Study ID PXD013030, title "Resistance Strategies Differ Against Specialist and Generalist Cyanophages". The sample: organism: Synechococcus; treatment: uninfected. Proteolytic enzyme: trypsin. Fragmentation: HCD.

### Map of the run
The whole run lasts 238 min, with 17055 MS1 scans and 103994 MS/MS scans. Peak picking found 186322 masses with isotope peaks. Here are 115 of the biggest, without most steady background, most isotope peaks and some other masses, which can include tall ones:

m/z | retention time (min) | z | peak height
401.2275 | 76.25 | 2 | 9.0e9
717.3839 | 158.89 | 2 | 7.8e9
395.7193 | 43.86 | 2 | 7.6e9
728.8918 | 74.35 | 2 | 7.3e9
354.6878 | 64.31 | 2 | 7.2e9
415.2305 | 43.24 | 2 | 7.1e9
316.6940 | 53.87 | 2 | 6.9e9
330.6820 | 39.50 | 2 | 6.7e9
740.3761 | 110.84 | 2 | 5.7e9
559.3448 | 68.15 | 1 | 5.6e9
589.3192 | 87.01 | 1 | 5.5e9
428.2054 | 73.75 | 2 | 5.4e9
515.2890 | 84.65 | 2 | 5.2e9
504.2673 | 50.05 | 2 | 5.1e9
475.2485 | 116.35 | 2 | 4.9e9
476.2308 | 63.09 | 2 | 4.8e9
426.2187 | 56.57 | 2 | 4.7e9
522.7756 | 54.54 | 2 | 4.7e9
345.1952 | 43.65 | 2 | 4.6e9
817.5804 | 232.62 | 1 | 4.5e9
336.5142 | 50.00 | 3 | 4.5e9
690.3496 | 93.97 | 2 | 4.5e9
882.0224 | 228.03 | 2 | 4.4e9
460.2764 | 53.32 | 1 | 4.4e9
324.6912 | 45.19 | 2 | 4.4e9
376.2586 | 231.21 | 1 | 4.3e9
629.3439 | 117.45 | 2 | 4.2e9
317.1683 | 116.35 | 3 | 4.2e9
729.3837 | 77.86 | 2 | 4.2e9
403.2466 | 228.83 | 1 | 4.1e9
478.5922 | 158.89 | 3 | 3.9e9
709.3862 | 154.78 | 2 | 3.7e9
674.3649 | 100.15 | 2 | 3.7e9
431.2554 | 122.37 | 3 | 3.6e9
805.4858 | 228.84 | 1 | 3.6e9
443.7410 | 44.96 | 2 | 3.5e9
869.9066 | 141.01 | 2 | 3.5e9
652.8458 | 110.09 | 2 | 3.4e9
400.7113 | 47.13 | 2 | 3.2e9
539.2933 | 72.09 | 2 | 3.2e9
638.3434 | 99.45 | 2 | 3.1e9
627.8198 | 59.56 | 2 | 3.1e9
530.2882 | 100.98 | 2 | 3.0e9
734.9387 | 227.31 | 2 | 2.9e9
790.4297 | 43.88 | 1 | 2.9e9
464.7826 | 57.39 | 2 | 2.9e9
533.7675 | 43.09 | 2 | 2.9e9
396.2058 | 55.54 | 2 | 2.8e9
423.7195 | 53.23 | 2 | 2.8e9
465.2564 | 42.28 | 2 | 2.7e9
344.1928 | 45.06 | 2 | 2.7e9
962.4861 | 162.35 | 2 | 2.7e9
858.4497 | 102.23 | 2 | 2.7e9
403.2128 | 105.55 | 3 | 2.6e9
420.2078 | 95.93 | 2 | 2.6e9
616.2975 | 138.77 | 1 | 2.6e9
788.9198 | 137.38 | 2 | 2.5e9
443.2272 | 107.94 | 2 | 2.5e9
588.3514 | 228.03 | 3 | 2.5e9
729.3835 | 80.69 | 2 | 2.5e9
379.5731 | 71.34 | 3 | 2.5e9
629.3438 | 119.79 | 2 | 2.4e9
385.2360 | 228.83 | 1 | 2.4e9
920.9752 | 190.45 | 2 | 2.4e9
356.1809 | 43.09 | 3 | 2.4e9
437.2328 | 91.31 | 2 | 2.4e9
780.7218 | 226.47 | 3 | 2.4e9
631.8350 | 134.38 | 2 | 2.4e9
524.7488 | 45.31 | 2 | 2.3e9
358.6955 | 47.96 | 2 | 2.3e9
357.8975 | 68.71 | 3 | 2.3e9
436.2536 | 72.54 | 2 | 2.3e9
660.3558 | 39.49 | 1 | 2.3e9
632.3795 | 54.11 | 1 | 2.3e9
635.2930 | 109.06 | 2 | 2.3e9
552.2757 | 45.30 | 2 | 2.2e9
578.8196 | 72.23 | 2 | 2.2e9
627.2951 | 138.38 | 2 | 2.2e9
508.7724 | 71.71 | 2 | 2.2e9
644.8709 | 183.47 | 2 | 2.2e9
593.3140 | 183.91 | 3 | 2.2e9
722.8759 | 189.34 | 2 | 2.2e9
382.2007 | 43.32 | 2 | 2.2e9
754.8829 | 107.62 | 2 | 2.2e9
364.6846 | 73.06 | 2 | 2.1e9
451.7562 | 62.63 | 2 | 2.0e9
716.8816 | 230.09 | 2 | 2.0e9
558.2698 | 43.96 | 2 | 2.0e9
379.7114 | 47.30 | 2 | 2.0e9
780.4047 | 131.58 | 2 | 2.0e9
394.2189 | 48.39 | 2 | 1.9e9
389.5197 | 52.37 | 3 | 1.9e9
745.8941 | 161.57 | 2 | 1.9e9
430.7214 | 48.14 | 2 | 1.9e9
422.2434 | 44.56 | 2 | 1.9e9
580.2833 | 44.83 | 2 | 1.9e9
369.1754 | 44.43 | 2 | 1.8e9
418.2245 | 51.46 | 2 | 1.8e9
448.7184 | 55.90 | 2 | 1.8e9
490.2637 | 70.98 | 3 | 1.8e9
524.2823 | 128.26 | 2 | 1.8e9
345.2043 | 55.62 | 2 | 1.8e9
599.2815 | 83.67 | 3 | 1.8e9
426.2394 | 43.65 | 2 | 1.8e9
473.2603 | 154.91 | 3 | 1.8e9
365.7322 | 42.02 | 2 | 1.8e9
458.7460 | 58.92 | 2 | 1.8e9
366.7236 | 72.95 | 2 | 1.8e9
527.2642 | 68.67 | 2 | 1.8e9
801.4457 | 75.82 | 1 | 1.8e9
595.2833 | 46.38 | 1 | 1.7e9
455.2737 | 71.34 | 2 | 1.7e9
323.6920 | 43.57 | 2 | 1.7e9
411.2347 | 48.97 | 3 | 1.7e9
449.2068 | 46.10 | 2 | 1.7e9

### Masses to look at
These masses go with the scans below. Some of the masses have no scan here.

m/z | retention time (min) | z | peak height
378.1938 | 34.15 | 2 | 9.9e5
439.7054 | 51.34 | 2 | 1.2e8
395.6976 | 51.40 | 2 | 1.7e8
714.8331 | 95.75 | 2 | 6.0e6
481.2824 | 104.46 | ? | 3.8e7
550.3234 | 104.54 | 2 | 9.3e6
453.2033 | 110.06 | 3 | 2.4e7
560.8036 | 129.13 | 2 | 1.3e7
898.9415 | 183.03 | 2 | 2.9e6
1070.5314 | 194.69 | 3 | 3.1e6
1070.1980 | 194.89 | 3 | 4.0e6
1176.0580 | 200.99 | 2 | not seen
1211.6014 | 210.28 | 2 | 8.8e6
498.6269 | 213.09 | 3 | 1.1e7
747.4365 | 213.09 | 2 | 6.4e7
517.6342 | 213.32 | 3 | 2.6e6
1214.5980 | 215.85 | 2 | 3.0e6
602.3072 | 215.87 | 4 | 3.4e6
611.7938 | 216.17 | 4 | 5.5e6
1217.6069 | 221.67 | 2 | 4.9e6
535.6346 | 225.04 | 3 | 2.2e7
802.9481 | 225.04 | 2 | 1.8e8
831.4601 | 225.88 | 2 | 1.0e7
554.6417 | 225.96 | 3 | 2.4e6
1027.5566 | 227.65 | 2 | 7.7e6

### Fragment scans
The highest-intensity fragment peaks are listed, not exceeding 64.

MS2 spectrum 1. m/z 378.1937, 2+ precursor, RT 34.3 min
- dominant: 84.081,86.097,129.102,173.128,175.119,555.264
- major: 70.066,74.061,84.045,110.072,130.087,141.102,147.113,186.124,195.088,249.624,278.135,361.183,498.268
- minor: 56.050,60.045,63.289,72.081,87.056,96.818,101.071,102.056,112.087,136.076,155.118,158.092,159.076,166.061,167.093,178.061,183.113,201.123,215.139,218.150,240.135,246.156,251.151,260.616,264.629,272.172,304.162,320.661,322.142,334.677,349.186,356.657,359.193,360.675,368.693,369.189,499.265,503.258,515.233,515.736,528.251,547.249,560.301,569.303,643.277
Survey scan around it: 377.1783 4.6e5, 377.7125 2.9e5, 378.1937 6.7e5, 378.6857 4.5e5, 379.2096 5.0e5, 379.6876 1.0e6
Peak labels: 60.045: a1; 84.045: imm(E-H2O); 86.097: imm(L/I); 102.056: imm(E); 110.072: imm(H); 112.087: imm(R-NH3); 158.092: y1-NH3; 167.093: GH-CO internal; 173.128: a2; 175.119: y1; 183.113: b2-H2O; 195.088: GH internal; 201.123: b2; 240.135: b3-H2O; 249.624: y4(2+); 278.135: y5(2+); 304.162: y2; 334.677: y6(2+); 361.183: y3; 369.189: parent-H2O(2+); 555.264: y5
Proposed peptide: SLGHGER - confident, 99%

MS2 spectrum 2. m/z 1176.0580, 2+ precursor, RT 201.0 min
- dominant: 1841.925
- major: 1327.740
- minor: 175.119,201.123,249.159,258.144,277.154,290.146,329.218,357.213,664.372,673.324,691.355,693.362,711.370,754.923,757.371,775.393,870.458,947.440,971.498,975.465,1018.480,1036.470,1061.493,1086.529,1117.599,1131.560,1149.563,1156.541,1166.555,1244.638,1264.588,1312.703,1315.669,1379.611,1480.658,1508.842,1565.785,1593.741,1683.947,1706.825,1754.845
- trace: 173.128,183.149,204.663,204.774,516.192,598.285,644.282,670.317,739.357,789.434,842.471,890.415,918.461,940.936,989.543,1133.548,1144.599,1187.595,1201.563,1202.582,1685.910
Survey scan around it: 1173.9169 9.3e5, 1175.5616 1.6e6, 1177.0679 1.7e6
Peak labels: 175.119: y1; 201.123: a2; 258.144: a3; 357.213: DKL internal; 516.192: b5; 644.282: b6; 691.355: y6; 739.357: b7-H2O; 757.371: b7; 870.458: b8; 971.498: b9; 1036.470: y9; 1061.493: y19(2+); 1086.529: b10; 1149.563: y10; 1166.555: parent-H2O(2+); 1201.563: b11; 1264.588: y11; 1379.611: y12; 1480.658: y13; 1593.741: y14; 1706.825: y15
Proposed peptide: LDGDDKLLTDDITEDALNSMR with an M+1 precursor - confident, 99%

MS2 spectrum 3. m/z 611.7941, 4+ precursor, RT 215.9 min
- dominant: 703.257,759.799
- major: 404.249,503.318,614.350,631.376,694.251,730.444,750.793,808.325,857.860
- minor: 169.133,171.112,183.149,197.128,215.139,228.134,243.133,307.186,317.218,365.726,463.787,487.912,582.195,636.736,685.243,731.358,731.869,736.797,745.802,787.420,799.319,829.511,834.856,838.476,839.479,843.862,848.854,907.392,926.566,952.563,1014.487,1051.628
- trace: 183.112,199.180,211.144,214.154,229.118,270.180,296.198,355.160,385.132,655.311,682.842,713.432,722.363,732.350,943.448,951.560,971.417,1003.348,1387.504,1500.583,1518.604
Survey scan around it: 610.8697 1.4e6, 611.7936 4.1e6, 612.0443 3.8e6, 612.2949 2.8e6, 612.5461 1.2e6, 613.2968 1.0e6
Peak labels: 215.139: a2; 243.133: b2; 296.198: PVV internal; 307.186: y6-H2O(2+); 317.218: y3; 365.726: y7(2+); 404.249: y4; 463.787: y9(2+); 503.318: y5; 614.350: y6-NH3; 631.376: y6; 682.842: y13(2+); 722.363: y14-H2O(2+); 730.444: y7; 731.358: y14(2+); 829.511: y8; 926.566: y9; 1387.504: b12-H2O; 1500.583: b13-H2O; 1518.604: b13
Proposed peptide: ELLDSYDFPGDDIPVVQVSGLK with a calcium ion in place of two protons (+37.947 Da) (unlocalised) - possible, 40%

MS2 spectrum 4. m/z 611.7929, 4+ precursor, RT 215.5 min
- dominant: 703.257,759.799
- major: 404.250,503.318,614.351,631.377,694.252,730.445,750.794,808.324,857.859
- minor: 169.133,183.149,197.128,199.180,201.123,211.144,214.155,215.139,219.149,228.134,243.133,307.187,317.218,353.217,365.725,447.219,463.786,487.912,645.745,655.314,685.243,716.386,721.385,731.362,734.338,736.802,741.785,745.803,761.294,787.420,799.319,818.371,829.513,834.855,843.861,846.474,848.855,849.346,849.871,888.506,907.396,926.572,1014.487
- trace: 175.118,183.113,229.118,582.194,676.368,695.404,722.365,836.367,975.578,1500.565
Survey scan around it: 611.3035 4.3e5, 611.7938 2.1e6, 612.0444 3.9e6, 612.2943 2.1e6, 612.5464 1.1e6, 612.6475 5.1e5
Peak labels: 215.139: a2; 243.133: b2; 307.187: y6-H2O(2+); 317.218: y3; 365.725: y7(2+); 404.250: y4; 463.786: y9(2+); 503.318: y5; 614.351: y6-NH3; 631.377: y6; 722.365: y14-H2O(2+); 730.445: y7; 731.362: y14(2+); 829.513: y8; 836.367: b7; 926.572: y9
Proposed peptide: ELLDSYDFPGDDIPVVQVSGLK plus a calcium ion in place of two protons (+37.947 Da), site not determined - possible, 40%

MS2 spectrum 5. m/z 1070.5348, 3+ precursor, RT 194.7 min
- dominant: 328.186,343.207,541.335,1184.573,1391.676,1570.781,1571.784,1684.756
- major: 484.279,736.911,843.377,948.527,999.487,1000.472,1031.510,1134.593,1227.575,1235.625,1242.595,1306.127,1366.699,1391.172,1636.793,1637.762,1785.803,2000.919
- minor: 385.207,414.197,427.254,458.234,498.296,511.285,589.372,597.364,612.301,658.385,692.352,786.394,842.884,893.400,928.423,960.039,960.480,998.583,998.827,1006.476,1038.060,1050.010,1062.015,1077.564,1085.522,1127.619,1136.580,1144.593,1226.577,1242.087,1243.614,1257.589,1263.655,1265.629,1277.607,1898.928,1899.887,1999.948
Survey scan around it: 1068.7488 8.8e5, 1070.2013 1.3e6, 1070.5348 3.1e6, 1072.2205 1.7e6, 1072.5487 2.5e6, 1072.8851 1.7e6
Peak labels: 328.186: b3; 343.207: y3; 427.254: b4; 458.234: y4; 484.279: b5; 597.364: b6; 842.884: y16(2+); 893.400: y17(2+); 928.423: y8; 1000.472: y19(2+); 1050.010: y20(2+); 1085.522: y21(2+); 1184.573: y23(2+); 1242.087: y24(2+); 1242.595: y24(2+) M+1; 1257.589: y11; 1277.607: y25(2+); 1306.127: y26(2+); 1391.172: y28(2+); 1391.676: y28(2+) M+1; 1684.756: y16; 1785.803: y17; 1999.948: y19
Proposed peptide: DVLVGLGADPTAVTITPSGADETVFHADDPAR with an M+2 precursor - confident, 99%

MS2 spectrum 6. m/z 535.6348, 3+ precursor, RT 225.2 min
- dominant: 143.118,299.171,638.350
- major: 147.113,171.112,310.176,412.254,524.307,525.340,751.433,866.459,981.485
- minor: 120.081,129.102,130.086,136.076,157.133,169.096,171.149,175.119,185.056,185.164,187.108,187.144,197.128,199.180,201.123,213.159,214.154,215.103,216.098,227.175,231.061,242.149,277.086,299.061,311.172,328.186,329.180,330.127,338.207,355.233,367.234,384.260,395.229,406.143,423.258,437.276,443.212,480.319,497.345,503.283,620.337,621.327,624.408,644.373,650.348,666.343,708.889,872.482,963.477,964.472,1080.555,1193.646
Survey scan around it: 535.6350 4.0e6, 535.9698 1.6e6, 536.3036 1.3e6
Peak labels: 129.102: y1-H2O; 130.086: y1-NH3; 136.076: imm(Y); 143.118: a2; 147.113: y1; 171.112: b2; 185.164: LV-CO internal; 187.108: VD-CO internal; 199.180: LL-CO internal; 213.159: LV internal; 214.154: IQ-CO internal; 215.103: VD internal; 216.098: NT internal; 227.175: LL internal; 231.061: DD internal; 242.149: IQ internal; 299.171: b3; 310.176: y2; 311.172: LNT-H2O internal; 328.186: LVD internal; 329.180: LNT internal; 330.127: VDD internal; 355.233: IQL internal; 384.260: a4; 395.229: b4-NH3; 412.254: b4; 423.258: y3; 443.212: LVDD internal; 497.345: a5; 524.307: y4; 525.340: b5; 620.337: y5-H2O; 621.327: y5-NH3; 624.408: b6; 638.350: y5; 708.889: y12-H2O(2+); 751.433: y6; 866.459: y7; 963.477: y8-H2O; 981.485: y8; 1080.555: y9; 1193.646: y10
Proposed peptide: GIQLLVDDLNTLYK - confident, 99%

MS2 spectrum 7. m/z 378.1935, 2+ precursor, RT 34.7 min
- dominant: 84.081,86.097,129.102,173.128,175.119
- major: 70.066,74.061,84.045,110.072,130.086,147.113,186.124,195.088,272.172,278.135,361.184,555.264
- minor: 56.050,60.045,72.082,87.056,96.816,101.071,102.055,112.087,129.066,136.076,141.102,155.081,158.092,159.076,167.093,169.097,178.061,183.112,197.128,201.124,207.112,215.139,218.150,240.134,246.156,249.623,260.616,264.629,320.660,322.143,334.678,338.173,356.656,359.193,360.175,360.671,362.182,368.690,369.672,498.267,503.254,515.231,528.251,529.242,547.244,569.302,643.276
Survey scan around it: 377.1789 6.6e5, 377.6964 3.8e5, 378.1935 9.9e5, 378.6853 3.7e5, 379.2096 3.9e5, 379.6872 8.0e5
The same precursor as scan 1 and at about the same time. Recurring here: that scan's b2, y1, y3, y4(2+), y5, y5(2+) and y6(2+).
Peak labels: 60.045: a1; 84.045: imm(E-H2O); 86.097: imm(L/I); 102.055: imm(E); 110.072: imm(H); 112.087: imm(R-NH3); 158.092: y1-NH3; 173.128: a2; 175.119: y1; 183.112: b2-H2O; 201.124: b2; 240.134: b3-H2O; 249.623: y4(2+); 278.135: y5(2+); 334.678: y6(2+); 361.184: y3; 555.264: y5
Proposed peptide: SLGHGER - confident, 99%

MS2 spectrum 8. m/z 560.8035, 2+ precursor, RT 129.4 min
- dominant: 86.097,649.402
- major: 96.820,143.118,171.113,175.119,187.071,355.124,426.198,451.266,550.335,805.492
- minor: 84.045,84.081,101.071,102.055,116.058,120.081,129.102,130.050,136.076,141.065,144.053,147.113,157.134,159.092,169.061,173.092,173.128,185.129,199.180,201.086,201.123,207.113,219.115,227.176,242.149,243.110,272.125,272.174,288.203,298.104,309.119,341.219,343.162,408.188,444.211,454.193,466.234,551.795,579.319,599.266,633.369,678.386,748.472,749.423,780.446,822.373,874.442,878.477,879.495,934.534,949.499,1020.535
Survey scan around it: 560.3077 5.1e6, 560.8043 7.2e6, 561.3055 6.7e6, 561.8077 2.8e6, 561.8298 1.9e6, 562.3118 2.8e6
Peak labels: 84.045: imm(E-H2O); 86.097: imm(L/I); 102.055: a1; 136.076: imm(Y); 169.061: b2-H2O; 175.119: y1; 187.071: b2; 288.203: y2; 298.104: b3-H2O; 343.162: GEGV internal; 355.124: b4-H2O; 451.266: y3; 454.193: b5-H2O; 550.335: y4; 551.795: parent-H2O(2+); 649.402: y5; 748.472: y6; 805.492: y7; 934.534: y8
Proposed peptide: EGEGVVVYLR - confident, 99%

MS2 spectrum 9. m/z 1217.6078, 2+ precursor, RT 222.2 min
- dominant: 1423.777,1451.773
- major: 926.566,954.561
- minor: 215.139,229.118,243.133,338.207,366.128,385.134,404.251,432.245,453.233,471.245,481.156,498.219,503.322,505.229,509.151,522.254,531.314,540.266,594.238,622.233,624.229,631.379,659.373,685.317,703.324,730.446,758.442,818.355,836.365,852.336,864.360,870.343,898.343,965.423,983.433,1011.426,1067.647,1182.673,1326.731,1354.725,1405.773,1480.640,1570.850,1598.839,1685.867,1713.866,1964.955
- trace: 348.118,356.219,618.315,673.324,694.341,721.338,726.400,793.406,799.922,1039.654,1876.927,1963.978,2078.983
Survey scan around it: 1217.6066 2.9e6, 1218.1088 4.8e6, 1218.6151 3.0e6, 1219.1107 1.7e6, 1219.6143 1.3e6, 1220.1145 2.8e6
Peak labels: 215.139: a2; 229.118: LD internal; 243.133: b2; 338.207: b3-H2O; 348.118: DSY-H2O internal; 356.219: b3; 366.128: DSY internal; 385.134: PGDD internal; 432.245: y4; 453.233: b4-H2O; 471.245: b4; 481.156: DSYD internal; 498.219: PGDDI internal; 531.314: y5; 540.266: b5-H2O; 659.373: y6; 703.324: b6-H2O; 721.338: b6; 758.442: y7; 799.922: y15(2+); 818.355: b7-H2O; 836.365: b7; 954.561: y9; 965.423: b8-H2O; 983.433: b8; 1067.647: y10; 1182.673: y11; 1354.725: y13; 1451.773: y14; 1480.640: b13; 1598.839: y15; 1713.866: y16; 1876.927: y17; 1963.978: y18; 2078.983: y19
Proposed peptide: ELLDSYDFPGDDIPVVQVS(fo)GLK - probable, 85%

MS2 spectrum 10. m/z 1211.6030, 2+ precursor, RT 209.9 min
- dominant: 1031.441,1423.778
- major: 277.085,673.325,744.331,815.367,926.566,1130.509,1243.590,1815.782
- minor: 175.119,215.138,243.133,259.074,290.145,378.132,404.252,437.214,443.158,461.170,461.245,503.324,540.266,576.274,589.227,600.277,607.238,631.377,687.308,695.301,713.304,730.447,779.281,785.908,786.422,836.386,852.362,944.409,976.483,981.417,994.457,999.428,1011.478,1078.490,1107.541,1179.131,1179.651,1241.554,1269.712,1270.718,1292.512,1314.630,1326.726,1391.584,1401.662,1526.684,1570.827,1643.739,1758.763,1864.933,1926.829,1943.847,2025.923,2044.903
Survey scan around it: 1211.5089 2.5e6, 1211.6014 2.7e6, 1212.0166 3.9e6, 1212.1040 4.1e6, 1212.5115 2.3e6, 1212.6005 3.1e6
Peak labels: no ion series assigned
Proposed peptide: no peptide assigned

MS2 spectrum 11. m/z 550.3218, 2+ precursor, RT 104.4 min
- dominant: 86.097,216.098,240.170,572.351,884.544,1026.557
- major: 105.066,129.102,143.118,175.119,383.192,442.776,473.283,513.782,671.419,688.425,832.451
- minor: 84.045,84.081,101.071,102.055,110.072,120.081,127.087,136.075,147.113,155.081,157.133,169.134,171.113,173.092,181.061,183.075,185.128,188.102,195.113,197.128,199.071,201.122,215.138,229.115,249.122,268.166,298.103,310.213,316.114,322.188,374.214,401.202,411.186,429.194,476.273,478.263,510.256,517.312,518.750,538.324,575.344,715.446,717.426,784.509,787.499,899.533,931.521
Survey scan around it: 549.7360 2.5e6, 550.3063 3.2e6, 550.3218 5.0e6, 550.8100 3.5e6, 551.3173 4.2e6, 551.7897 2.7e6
Peak labels: 84.045: imm(E-H2O); 84.081: imm(K-NH3); 86.097: imm(L/I); 101.071: imm(Q); 102.055: imm(E); 129.102: y1-H2O; 147.113: y1; 188.102: a2; 199.071: b2-NH3; 216.098: b2; 310.213: PVL internal; 442.776: y8(2+); 476.273: y4; 538.324: PVLVE internal; 575.344: y5; 688.425: y6; 787.499: y7; 884.544: y8
Proposed peptide: SQPVLVESIK - confident, 99%

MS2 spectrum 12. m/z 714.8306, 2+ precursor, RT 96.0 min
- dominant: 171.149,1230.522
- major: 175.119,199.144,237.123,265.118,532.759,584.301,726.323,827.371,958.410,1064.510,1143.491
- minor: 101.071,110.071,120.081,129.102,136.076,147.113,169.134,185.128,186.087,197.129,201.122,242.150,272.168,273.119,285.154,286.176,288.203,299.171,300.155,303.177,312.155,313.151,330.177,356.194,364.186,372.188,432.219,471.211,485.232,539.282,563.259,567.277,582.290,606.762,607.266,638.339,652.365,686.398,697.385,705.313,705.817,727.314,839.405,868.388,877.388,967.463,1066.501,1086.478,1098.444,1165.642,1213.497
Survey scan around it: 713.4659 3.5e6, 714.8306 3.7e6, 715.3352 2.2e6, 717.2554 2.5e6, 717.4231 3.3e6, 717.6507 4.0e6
Peak labels: 101.071: imm(Q); 136.076: imm(Y); 171.149: a2; 175.119: y1; 186.087: GQ internal; 199.144: b2; 237.123: TY-CO internal; 265.118: TY internal; 273.119: SGQ internal; 286.176: b3; 303.177: y2; 372.188: VSGQ internal; 432.219: y3; 563.259: y4; 606.762: y10-H2O(2+); 607.266: y10-H2O(2+) M+1; 726.323: y5; 827.371: y6; 958.410: y7; 1086.478: y8; 1143.491: y9; 1213.497: y10-NH3; 1230.522: y10
Proposed peptide: VVSGQMTYMEQR - confident, 99%

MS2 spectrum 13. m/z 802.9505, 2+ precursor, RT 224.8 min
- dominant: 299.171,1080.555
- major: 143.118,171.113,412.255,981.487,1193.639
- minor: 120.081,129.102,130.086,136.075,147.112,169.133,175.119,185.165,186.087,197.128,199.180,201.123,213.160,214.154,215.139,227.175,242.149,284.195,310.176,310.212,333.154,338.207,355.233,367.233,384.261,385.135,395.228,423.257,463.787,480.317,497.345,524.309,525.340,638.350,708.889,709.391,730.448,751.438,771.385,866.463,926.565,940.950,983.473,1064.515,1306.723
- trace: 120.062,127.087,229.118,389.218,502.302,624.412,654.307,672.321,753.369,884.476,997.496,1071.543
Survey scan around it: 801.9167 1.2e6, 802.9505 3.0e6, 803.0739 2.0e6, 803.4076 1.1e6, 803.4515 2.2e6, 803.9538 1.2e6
Same neutral mass as scan 6, at another charge and at about the same time. The peaks in common include scan 6's y3, y4, y5, y6, y7, y8, y9 and y10.
Peak labels: 129.102: y1-H2O; 130.086: y1-NH3; 136.075: imm(Y); 143.118: a2; 147.112: y1; 171.113: b2; 185.165: LV-CO internal; 197.128: TL-H2O internal; 199.180: LL-CO internal; 201.123: DL-CO internal; 213.160: LV internal; 214.154: IQ-CO internal; 215.139: TL internal; 227.175: LL internal; 229.118: DL internal; 242.149: IQ internal; 299.171: b3; 310.176: y2; 355.233: IQL internal; 384.261: a4; 395.228: b4-NH3; 412.255: b4; 423.257: y3; 497.345: a5; 524.309: y4; 525.340: b5; 624.412: b6; 638.350: y5; 708.889: y12-H2O(2+); 709.391: y12-H2O(2+) M+1; 751.438: y6; 866.463: y7; 981.487: y8; 1080.555: y9; 1193.639: y10; 1306.723: y11
Proposed peptide: GIQLLVDDLNTLYK - confident, 99%

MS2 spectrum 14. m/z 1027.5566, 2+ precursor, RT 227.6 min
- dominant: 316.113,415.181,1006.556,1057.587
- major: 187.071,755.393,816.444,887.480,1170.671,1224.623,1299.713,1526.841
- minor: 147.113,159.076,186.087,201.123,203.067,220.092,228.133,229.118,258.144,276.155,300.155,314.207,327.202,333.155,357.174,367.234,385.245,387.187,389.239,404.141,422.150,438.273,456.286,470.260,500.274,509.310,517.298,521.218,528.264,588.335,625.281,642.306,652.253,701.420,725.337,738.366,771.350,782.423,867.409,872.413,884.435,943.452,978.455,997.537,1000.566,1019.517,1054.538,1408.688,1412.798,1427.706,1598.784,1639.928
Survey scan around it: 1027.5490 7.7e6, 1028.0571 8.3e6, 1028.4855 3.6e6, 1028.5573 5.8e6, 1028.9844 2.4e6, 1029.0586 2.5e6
Peak labels: 147.113: y1; 159.076: a2; 187.071: b2; 201.123: EV-CO internal; 228.133: IN internal; 229.118: EV internal; 258.144: y2-H2O; 276.155: y2; 300.155: AEV internal; 316.113: b3; 327.202: VIN internal; 357.174: NLE internal; 387.187: a4; 389.239: y3; 415.181: b4; 470.260: INLE internal; 500.274: y4-NH3; 517.298: y4; 528.264: b5; 588.335: y5; 625.281: b6-NH3; 642.306: b6; 701.420: y6; 738.366: b7-NH3; 755.393: b7; 816.444: y7; 867.409: b8-NH3; 884.435: b8; 887.480: y8; 1000.566: y9; 1054.538: b10; 1057.587: y10; 1170.671: y11; 1299.713: y12; 1412.798: y13; 1526.841: y14; 1639.928: y15
Proposed peptide: DAEVINLELGLADLAQIEK - confident, 99%

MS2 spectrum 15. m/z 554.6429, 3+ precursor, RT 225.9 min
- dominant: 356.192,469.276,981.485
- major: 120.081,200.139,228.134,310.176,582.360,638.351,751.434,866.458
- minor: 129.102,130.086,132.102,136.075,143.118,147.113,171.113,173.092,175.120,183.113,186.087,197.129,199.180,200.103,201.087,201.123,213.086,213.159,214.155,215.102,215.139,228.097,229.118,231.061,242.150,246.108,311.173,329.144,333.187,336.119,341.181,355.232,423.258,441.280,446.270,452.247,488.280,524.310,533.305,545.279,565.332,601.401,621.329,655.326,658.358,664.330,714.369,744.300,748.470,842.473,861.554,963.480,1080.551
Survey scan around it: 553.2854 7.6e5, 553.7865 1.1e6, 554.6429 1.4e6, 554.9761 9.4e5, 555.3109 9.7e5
Relative to scan 13, the neutral mass is about 57.02 Da heavier. The peaks in common include scan 13's y2, y3, y4, y5, y6, y7, y8 and y9. Moved by the same mass: scan 13's b2 to 228.134, b3 to 356.192, b4 to 469.276, b5 to 582.360.
Peak labels: 129.102: y1-H2O; 130.086: y1-NH3; 136.075: imm(Y); 147.113: y1; 197.129: TL-H2O internal; 200.139: a2; 201.123: DL-CO internal; 213.159: LV internal; 214.155: IQ-CO internal; 215.102: VD internal; 215.139: TL internal; 228.134: b2; 229.118: DL internal; 231.061: DD internal; 242.150: IQ internal; 310.176: y2; 355.232: IQL internal; 356.192: b3; 423.258: y3; 441.280: a4; 452.247: b4-NH3; 469.276: b4; 524.310: y4; 565.332: b5-NH3; 582.360: b5; 621.329: y5-NH3; 638.351: y5; 751.434: y6; 866.458: y7; 963.480: y8-H2O; 981.485: y8; 1080.551: y9
Proposed peptide: (cam)-GIQLLVDDLNTLYK - likely, 70%

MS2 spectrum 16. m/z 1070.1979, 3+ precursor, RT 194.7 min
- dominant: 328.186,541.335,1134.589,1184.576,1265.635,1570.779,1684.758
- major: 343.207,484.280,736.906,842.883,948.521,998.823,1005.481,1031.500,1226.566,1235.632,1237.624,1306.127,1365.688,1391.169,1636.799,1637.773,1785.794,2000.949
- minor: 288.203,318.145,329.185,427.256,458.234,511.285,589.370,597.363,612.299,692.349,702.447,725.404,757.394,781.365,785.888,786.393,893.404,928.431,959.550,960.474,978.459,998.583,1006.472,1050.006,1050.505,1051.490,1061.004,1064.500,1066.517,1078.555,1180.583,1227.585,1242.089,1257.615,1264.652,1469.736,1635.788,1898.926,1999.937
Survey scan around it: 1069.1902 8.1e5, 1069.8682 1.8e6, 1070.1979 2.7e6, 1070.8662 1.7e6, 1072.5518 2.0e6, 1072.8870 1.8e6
Peak labels: 328.186: b3; 343.207: y3; 427.256: b4; 458.234: y4; 484.280: b5; 597.363: b6; 781.365: y7; 842.883: y16(2+); 893.404: y17(2+); 928.431: y8; 1050.006: y20(2+); 1050.505: y20(2+) M+1; 1184.576: y23(2+); 1242.089: y24(2+); 1306.127: y26(2+); 1391.169: y28(2+); 1684.758: y16; 1785.794: y17; 1999.937: y19; 2000.949: y19 M+1
Proposed peptide: DVLVGLGADPTAVTITPSGADETVFHADDPAR with an M+1 precursor - probable, 90%

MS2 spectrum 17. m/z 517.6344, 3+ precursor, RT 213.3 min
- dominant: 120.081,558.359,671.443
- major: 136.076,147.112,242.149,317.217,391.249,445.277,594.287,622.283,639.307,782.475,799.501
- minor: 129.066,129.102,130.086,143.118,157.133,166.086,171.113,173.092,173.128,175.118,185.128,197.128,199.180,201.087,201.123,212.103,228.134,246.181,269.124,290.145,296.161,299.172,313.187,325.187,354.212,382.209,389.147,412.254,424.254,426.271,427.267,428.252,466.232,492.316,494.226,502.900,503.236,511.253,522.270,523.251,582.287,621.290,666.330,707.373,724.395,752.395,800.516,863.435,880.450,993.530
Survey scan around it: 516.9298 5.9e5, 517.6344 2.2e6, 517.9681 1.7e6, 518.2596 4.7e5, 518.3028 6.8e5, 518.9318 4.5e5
Peak labels: 129.066: AG internal; 129.102: y1-H2O; 130.086: y1-NH3; 143.118: GL-CO internal; 147.112: y1; 171.113: GL internal; 173.092: EA-CO internal; 201.087: EA internal; 212.103: b2; 242.149: LQ internal; 246.181: y2; 269.124: b3; 299.172: GLQ internal; 313.187: LQA internal; 317.217: y3; 354.212: a4; 382.209: b4; 412.254: GLQI internal; 426.271: ILQA internal; 427.267: y4-H2O; 428.252: y4-NH3; 445.277: y4; 511.253: b5; 558.359: y5; 582.287: b6; 639.307: b7; 671.443: y6; 724.395: a8; 752.395: b8; 782.475: y7-NH3; 799.501: y7; 880.450: b9; 993.530: b10
Proposed peptide: (cam)-GPGLEAGLQILQAVK - possible, 55%

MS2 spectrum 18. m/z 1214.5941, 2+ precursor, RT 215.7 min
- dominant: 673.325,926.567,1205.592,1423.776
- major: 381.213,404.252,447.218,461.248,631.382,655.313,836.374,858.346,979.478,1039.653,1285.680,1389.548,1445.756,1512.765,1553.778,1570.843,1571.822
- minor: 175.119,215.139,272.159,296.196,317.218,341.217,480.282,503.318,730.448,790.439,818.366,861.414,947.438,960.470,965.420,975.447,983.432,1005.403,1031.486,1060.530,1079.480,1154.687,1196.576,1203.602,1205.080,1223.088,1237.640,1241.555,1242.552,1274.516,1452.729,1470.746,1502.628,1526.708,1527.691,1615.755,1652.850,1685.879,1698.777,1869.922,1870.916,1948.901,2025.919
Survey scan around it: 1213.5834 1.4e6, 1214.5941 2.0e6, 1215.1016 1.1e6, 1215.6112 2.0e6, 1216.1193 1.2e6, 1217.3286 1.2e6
Peak labels: 215.139: a2; 296.196: PVV internal; 317.218: y3; 404.252: y4; 503.318: y5; 631.382: y6; 730.448: y7; 858.346: b7; 926.567: y9; 979.478: y18(2+); 1005.403: b8; 1039.653: y10; 1154.687: y11; 1205.592: parent-H2O(2+); 1274.516: b11; 1389.548: b12; 1423.776: y14; 1502.628: b13; 1570.843: y15; 1870.916: y17
Proposed peptide: ELLDSYDFPGDDIPVVQVSGLK + a sodium ion in place of a proton (+21.982 Da) (site open) - probable, 90%

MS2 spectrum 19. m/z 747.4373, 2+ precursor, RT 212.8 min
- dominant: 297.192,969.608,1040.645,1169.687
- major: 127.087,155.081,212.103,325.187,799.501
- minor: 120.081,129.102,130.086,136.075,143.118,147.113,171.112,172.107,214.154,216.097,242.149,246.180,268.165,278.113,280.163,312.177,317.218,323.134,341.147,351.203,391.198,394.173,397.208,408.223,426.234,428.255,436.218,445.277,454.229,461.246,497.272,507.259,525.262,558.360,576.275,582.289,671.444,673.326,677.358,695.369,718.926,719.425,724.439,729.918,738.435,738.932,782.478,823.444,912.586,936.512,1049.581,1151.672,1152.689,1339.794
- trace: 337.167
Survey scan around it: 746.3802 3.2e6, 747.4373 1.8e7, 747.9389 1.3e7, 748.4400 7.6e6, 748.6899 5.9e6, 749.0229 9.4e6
Peak labels: 127.087: a2; 129.102: y1-H2O; 130.086: y1-NH3; 143.118: GL-CO internal; 147.113: y1; 155.081: b2; 171.112: GL internal; 212.103: b3; 214.154: LQ-CO internal; 242.149: LQ internal; 246.180: y2; 268.165: PGL internal; 297.192: a4; 317.218: y3; 325.187: b4; 397.208: PGLE internal; 426.234: a5; 436.218: b5-H2O; 445.277: y4; 454.229: b5; 497.272: a6; 507.259: b6-H2O; 525.262: b6; 558.360: y5; 582.289: b7; 671.444: y6; 677.358: b8-H2O; 695.369: b8; 718.926: y14(2+); 719.425: y14(2+) M+1; 738.435: parent-H2O(2+); 738.932: parent-H2O(2+) M+1; 782.478: y7-NH3; 799.501: y7; 912.586: y8; 936.512: b10; 969.608: y9; 1040.645: y10; 1151.672: y11-H2O; 1169.687: y11; 1339.794: y13
Proposed peptide: GPGLEAGLQILQAVK - confident, 99%

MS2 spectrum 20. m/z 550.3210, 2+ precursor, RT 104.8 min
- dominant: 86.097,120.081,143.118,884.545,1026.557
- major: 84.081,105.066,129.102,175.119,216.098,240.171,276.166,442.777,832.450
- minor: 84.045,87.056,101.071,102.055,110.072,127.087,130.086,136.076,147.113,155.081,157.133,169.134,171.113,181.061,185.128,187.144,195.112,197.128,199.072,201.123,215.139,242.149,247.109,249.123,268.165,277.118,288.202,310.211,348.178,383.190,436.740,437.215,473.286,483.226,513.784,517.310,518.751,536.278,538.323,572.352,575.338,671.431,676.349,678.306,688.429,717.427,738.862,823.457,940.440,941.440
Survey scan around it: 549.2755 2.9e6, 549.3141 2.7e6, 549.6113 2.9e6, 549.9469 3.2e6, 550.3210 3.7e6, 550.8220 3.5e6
The same precursor as scan 11 and at about the same time. Shared peaks include scan 11's b2, y1, y5, y6, y8 and y8(2+).
Peak labels: 84.045: imm(E-H2O); 84.081: imm(K-NH3); 86.097: imm(L/I); 101.071: imm(Q); 102.055: imm(E); 129.102: y1-H2O; 130.086: y1-NH3; 147.113: y1; 199.072: b2-NH3; 216.098: b2; 310.211: PVL internal; 442.777: y8(2+); 538.323: PVLVE internal; 575.338: y5; 688.429: y6; 884.545: y8
Proposed peptide: SQPVLVESIK - probable, 90%

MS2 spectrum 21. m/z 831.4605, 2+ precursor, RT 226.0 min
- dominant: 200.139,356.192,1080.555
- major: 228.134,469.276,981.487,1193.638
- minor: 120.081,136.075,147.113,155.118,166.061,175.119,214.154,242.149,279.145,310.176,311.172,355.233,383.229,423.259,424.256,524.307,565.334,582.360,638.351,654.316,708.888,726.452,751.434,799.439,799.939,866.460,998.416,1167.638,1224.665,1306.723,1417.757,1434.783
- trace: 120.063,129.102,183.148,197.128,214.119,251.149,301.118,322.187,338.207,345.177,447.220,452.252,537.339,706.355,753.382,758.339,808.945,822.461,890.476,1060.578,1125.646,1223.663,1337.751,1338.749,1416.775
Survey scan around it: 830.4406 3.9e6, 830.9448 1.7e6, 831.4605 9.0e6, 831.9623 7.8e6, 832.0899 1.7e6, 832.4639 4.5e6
Compared with scan 13, this peptide measures about 57.02 Da heavier. Shared peaks include scan 13's y4, y5, y6, y7, y8, y9, y10 and y11. Moved by the same mass: scan 13's b2 to 228.134, b3 to 356.192, b4 to 469.276, b5 to 582.360.
Peak labels: 129.102: y1-H2O; 136.075: imm(Y); 147.113: y1; 200.139: a2; 214.154: IQ-CO internal; 228.134: b2; 242.149: IQ internal; 310.176: y2; 355.233: IQL internal; 356.192: b3; 423.259: y3; 452.252: b4-NH3; 469.276: b4; 524.307: y4; 565.334: b5-NH3; 582.360: b5; 638.351: y5; 708.888: y12-H2O(2+); 751.434: y6; 866.460: y7; 981.487: y8; 1080.555: y9; 1193.638: y10; 1306.723: y11; 1416.775: y12-H2O; 1417.757: y12-NH3; 1434.783: y12
Proposed peptide: (cam)-GIQLLVDDLNTLYK - likely, 70%

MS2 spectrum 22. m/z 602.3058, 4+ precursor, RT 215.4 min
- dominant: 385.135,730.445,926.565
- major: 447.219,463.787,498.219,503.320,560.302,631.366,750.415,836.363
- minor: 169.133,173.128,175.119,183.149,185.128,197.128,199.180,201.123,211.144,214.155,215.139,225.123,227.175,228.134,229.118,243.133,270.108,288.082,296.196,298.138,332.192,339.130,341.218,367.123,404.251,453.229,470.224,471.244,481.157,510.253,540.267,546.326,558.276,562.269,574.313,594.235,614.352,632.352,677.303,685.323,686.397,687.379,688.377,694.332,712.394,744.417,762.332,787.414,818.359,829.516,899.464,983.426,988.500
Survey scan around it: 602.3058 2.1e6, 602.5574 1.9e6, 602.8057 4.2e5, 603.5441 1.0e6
Relative to scan 18, the neutral mass is about 21.98 Da lighter. The peaks in common include scan 18's y4, y5, y7 and y9. Moved by the same mass: that scan's b7 to 836.363, b8 to 983.426.
Peak labels: 169.133: PV-CO internal; 183.149: IP-CO internal; 197.128: PV internal; 199.180: LL-CO internal; 201.123: LD-CO internal; 211.144: IP internal; 215.139: a2; 225.123: b2-H2O; 227.175: LL internal; 228.134: VQ internal; 229.118: LD internal; 243.133: b2; 270.108: PGD internal; 288.082: GDD internal; 296.196: PVV internal; 385.135: PGDD internal; 404.251: y4; 453.229: b4-H2O; 463.787: y9(2+); 471.244: b4; 481.157: DSYD internal; 498.219: PGDDI internal; 503.320: y5; 540.267: b5-H2O; 558.276: b5; 614.352: y6-NH3; 712.394: y14(2+); 730.445: y7; 818.359: b7-H2O; 829.516: y8; 836.363: b7; 926.565: y9; 983.426: b8
Proposed peptide: ELLDSYDFPGDDIPVVQVSGLK - confident, 99%

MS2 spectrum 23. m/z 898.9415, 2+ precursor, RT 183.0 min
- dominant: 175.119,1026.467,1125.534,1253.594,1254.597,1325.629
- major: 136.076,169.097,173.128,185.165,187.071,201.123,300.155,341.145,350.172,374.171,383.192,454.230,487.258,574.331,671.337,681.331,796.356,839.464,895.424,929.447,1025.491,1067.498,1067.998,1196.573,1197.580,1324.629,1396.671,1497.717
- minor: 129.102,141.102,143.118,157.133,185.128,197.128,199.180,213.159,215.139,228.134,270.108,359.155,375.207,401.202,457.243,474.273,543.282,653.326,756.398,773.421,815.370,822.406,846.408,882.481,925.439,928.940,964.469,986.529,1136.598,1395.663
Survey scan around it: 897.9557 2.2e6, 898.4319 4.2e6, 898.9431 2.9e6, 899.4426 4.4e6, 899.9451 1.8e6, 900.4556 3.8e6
Peak labels: 175.119: y1; 187.071: b2; 228.134: GAV internal; 300.155: b3; 383.192: b4-H2O; 401.202: b4; 454.230: b5-H2O; 543.282: b6; 653.326: b8-H2O; 671.337: b8; 681.331: y6; 796.356: y7; 895.424: y8; 1026.467: y9; 1125.534: y10; 1196.573: y11; 1197.580: y11 M+1; 1253.594: y12; 1254.597: y12 M+1; 1324.629: y13; 1325.629: y13 M+1; 1395.663: y14; 1396.671: y14 M+1
Proposed peptide: DAITAAGAVMVDNSSAFR with an M+1 precursor - confident, 99%

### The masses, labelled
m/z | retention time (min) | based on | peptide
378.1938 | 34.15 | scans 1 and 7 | SLGHGER
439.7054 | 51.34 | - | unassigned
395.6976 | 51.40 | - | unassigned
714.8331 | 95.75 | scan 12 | VVSGQMTYMEQR
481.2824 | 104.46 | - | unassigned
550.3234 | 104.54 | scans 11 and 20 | SQPVLVESIK
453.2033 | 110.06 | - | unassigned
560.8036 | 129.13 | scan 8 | EGEGVVVYLR
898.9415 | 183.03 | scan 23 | DAITAAGAVMVDNSSAFR with an M+1 precursor
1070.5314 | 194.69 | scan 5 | DVLVGLGADPTAVTITPSGADETVFHADDPAR with an M+2 precursor
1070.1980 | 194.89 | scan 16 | DVLVGLGADPTAVTITPSGADETVFHADDPAR with an M+1 precursor
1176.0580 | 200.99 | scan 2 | LDGDDKLLTDDITEDALNSMR with an M+1 precursor
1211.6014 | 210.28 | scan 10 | unassigned
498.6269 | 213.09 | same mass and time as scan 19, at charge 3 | GPGLEAGLQILQAVK
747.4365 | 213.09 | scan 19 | GPGLEAGLQILQAVK
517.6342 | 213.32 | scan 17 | (cam)-GPGLEAGLQILQAVK (uncertain)
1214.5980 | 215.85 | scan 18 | ELLDSYDFPGDDIPVVQVSGLK plus a sodium ion in place of a proton (+21.982 Da), site not determined
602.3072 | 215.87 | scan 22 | ELLDSYDFPGDDIPVVQVSGLK
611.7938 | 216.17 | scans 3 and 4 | ELLDSYDFPGDDIPVVQVSGLK plus a calcium ion in place of two protons (+37.947 Da), site not determined (only a guess)
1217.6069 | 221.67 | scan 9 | ELLDSYDFPGDDIPVVQVS(fo)GLK
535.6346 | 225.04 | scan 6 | GIQLLVDDLNTLYK
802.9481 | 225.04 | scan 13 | GIQLLVDDLNTLYK
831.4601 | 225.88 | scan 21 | (cam)-GIQLLVDDLNTLYK (uncertain)
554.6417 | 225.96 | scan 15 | (cam)-GIQLLVDDLNTLYK (uncertain)
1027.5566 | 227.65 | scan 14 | DAEVINLELGLADLAQIEK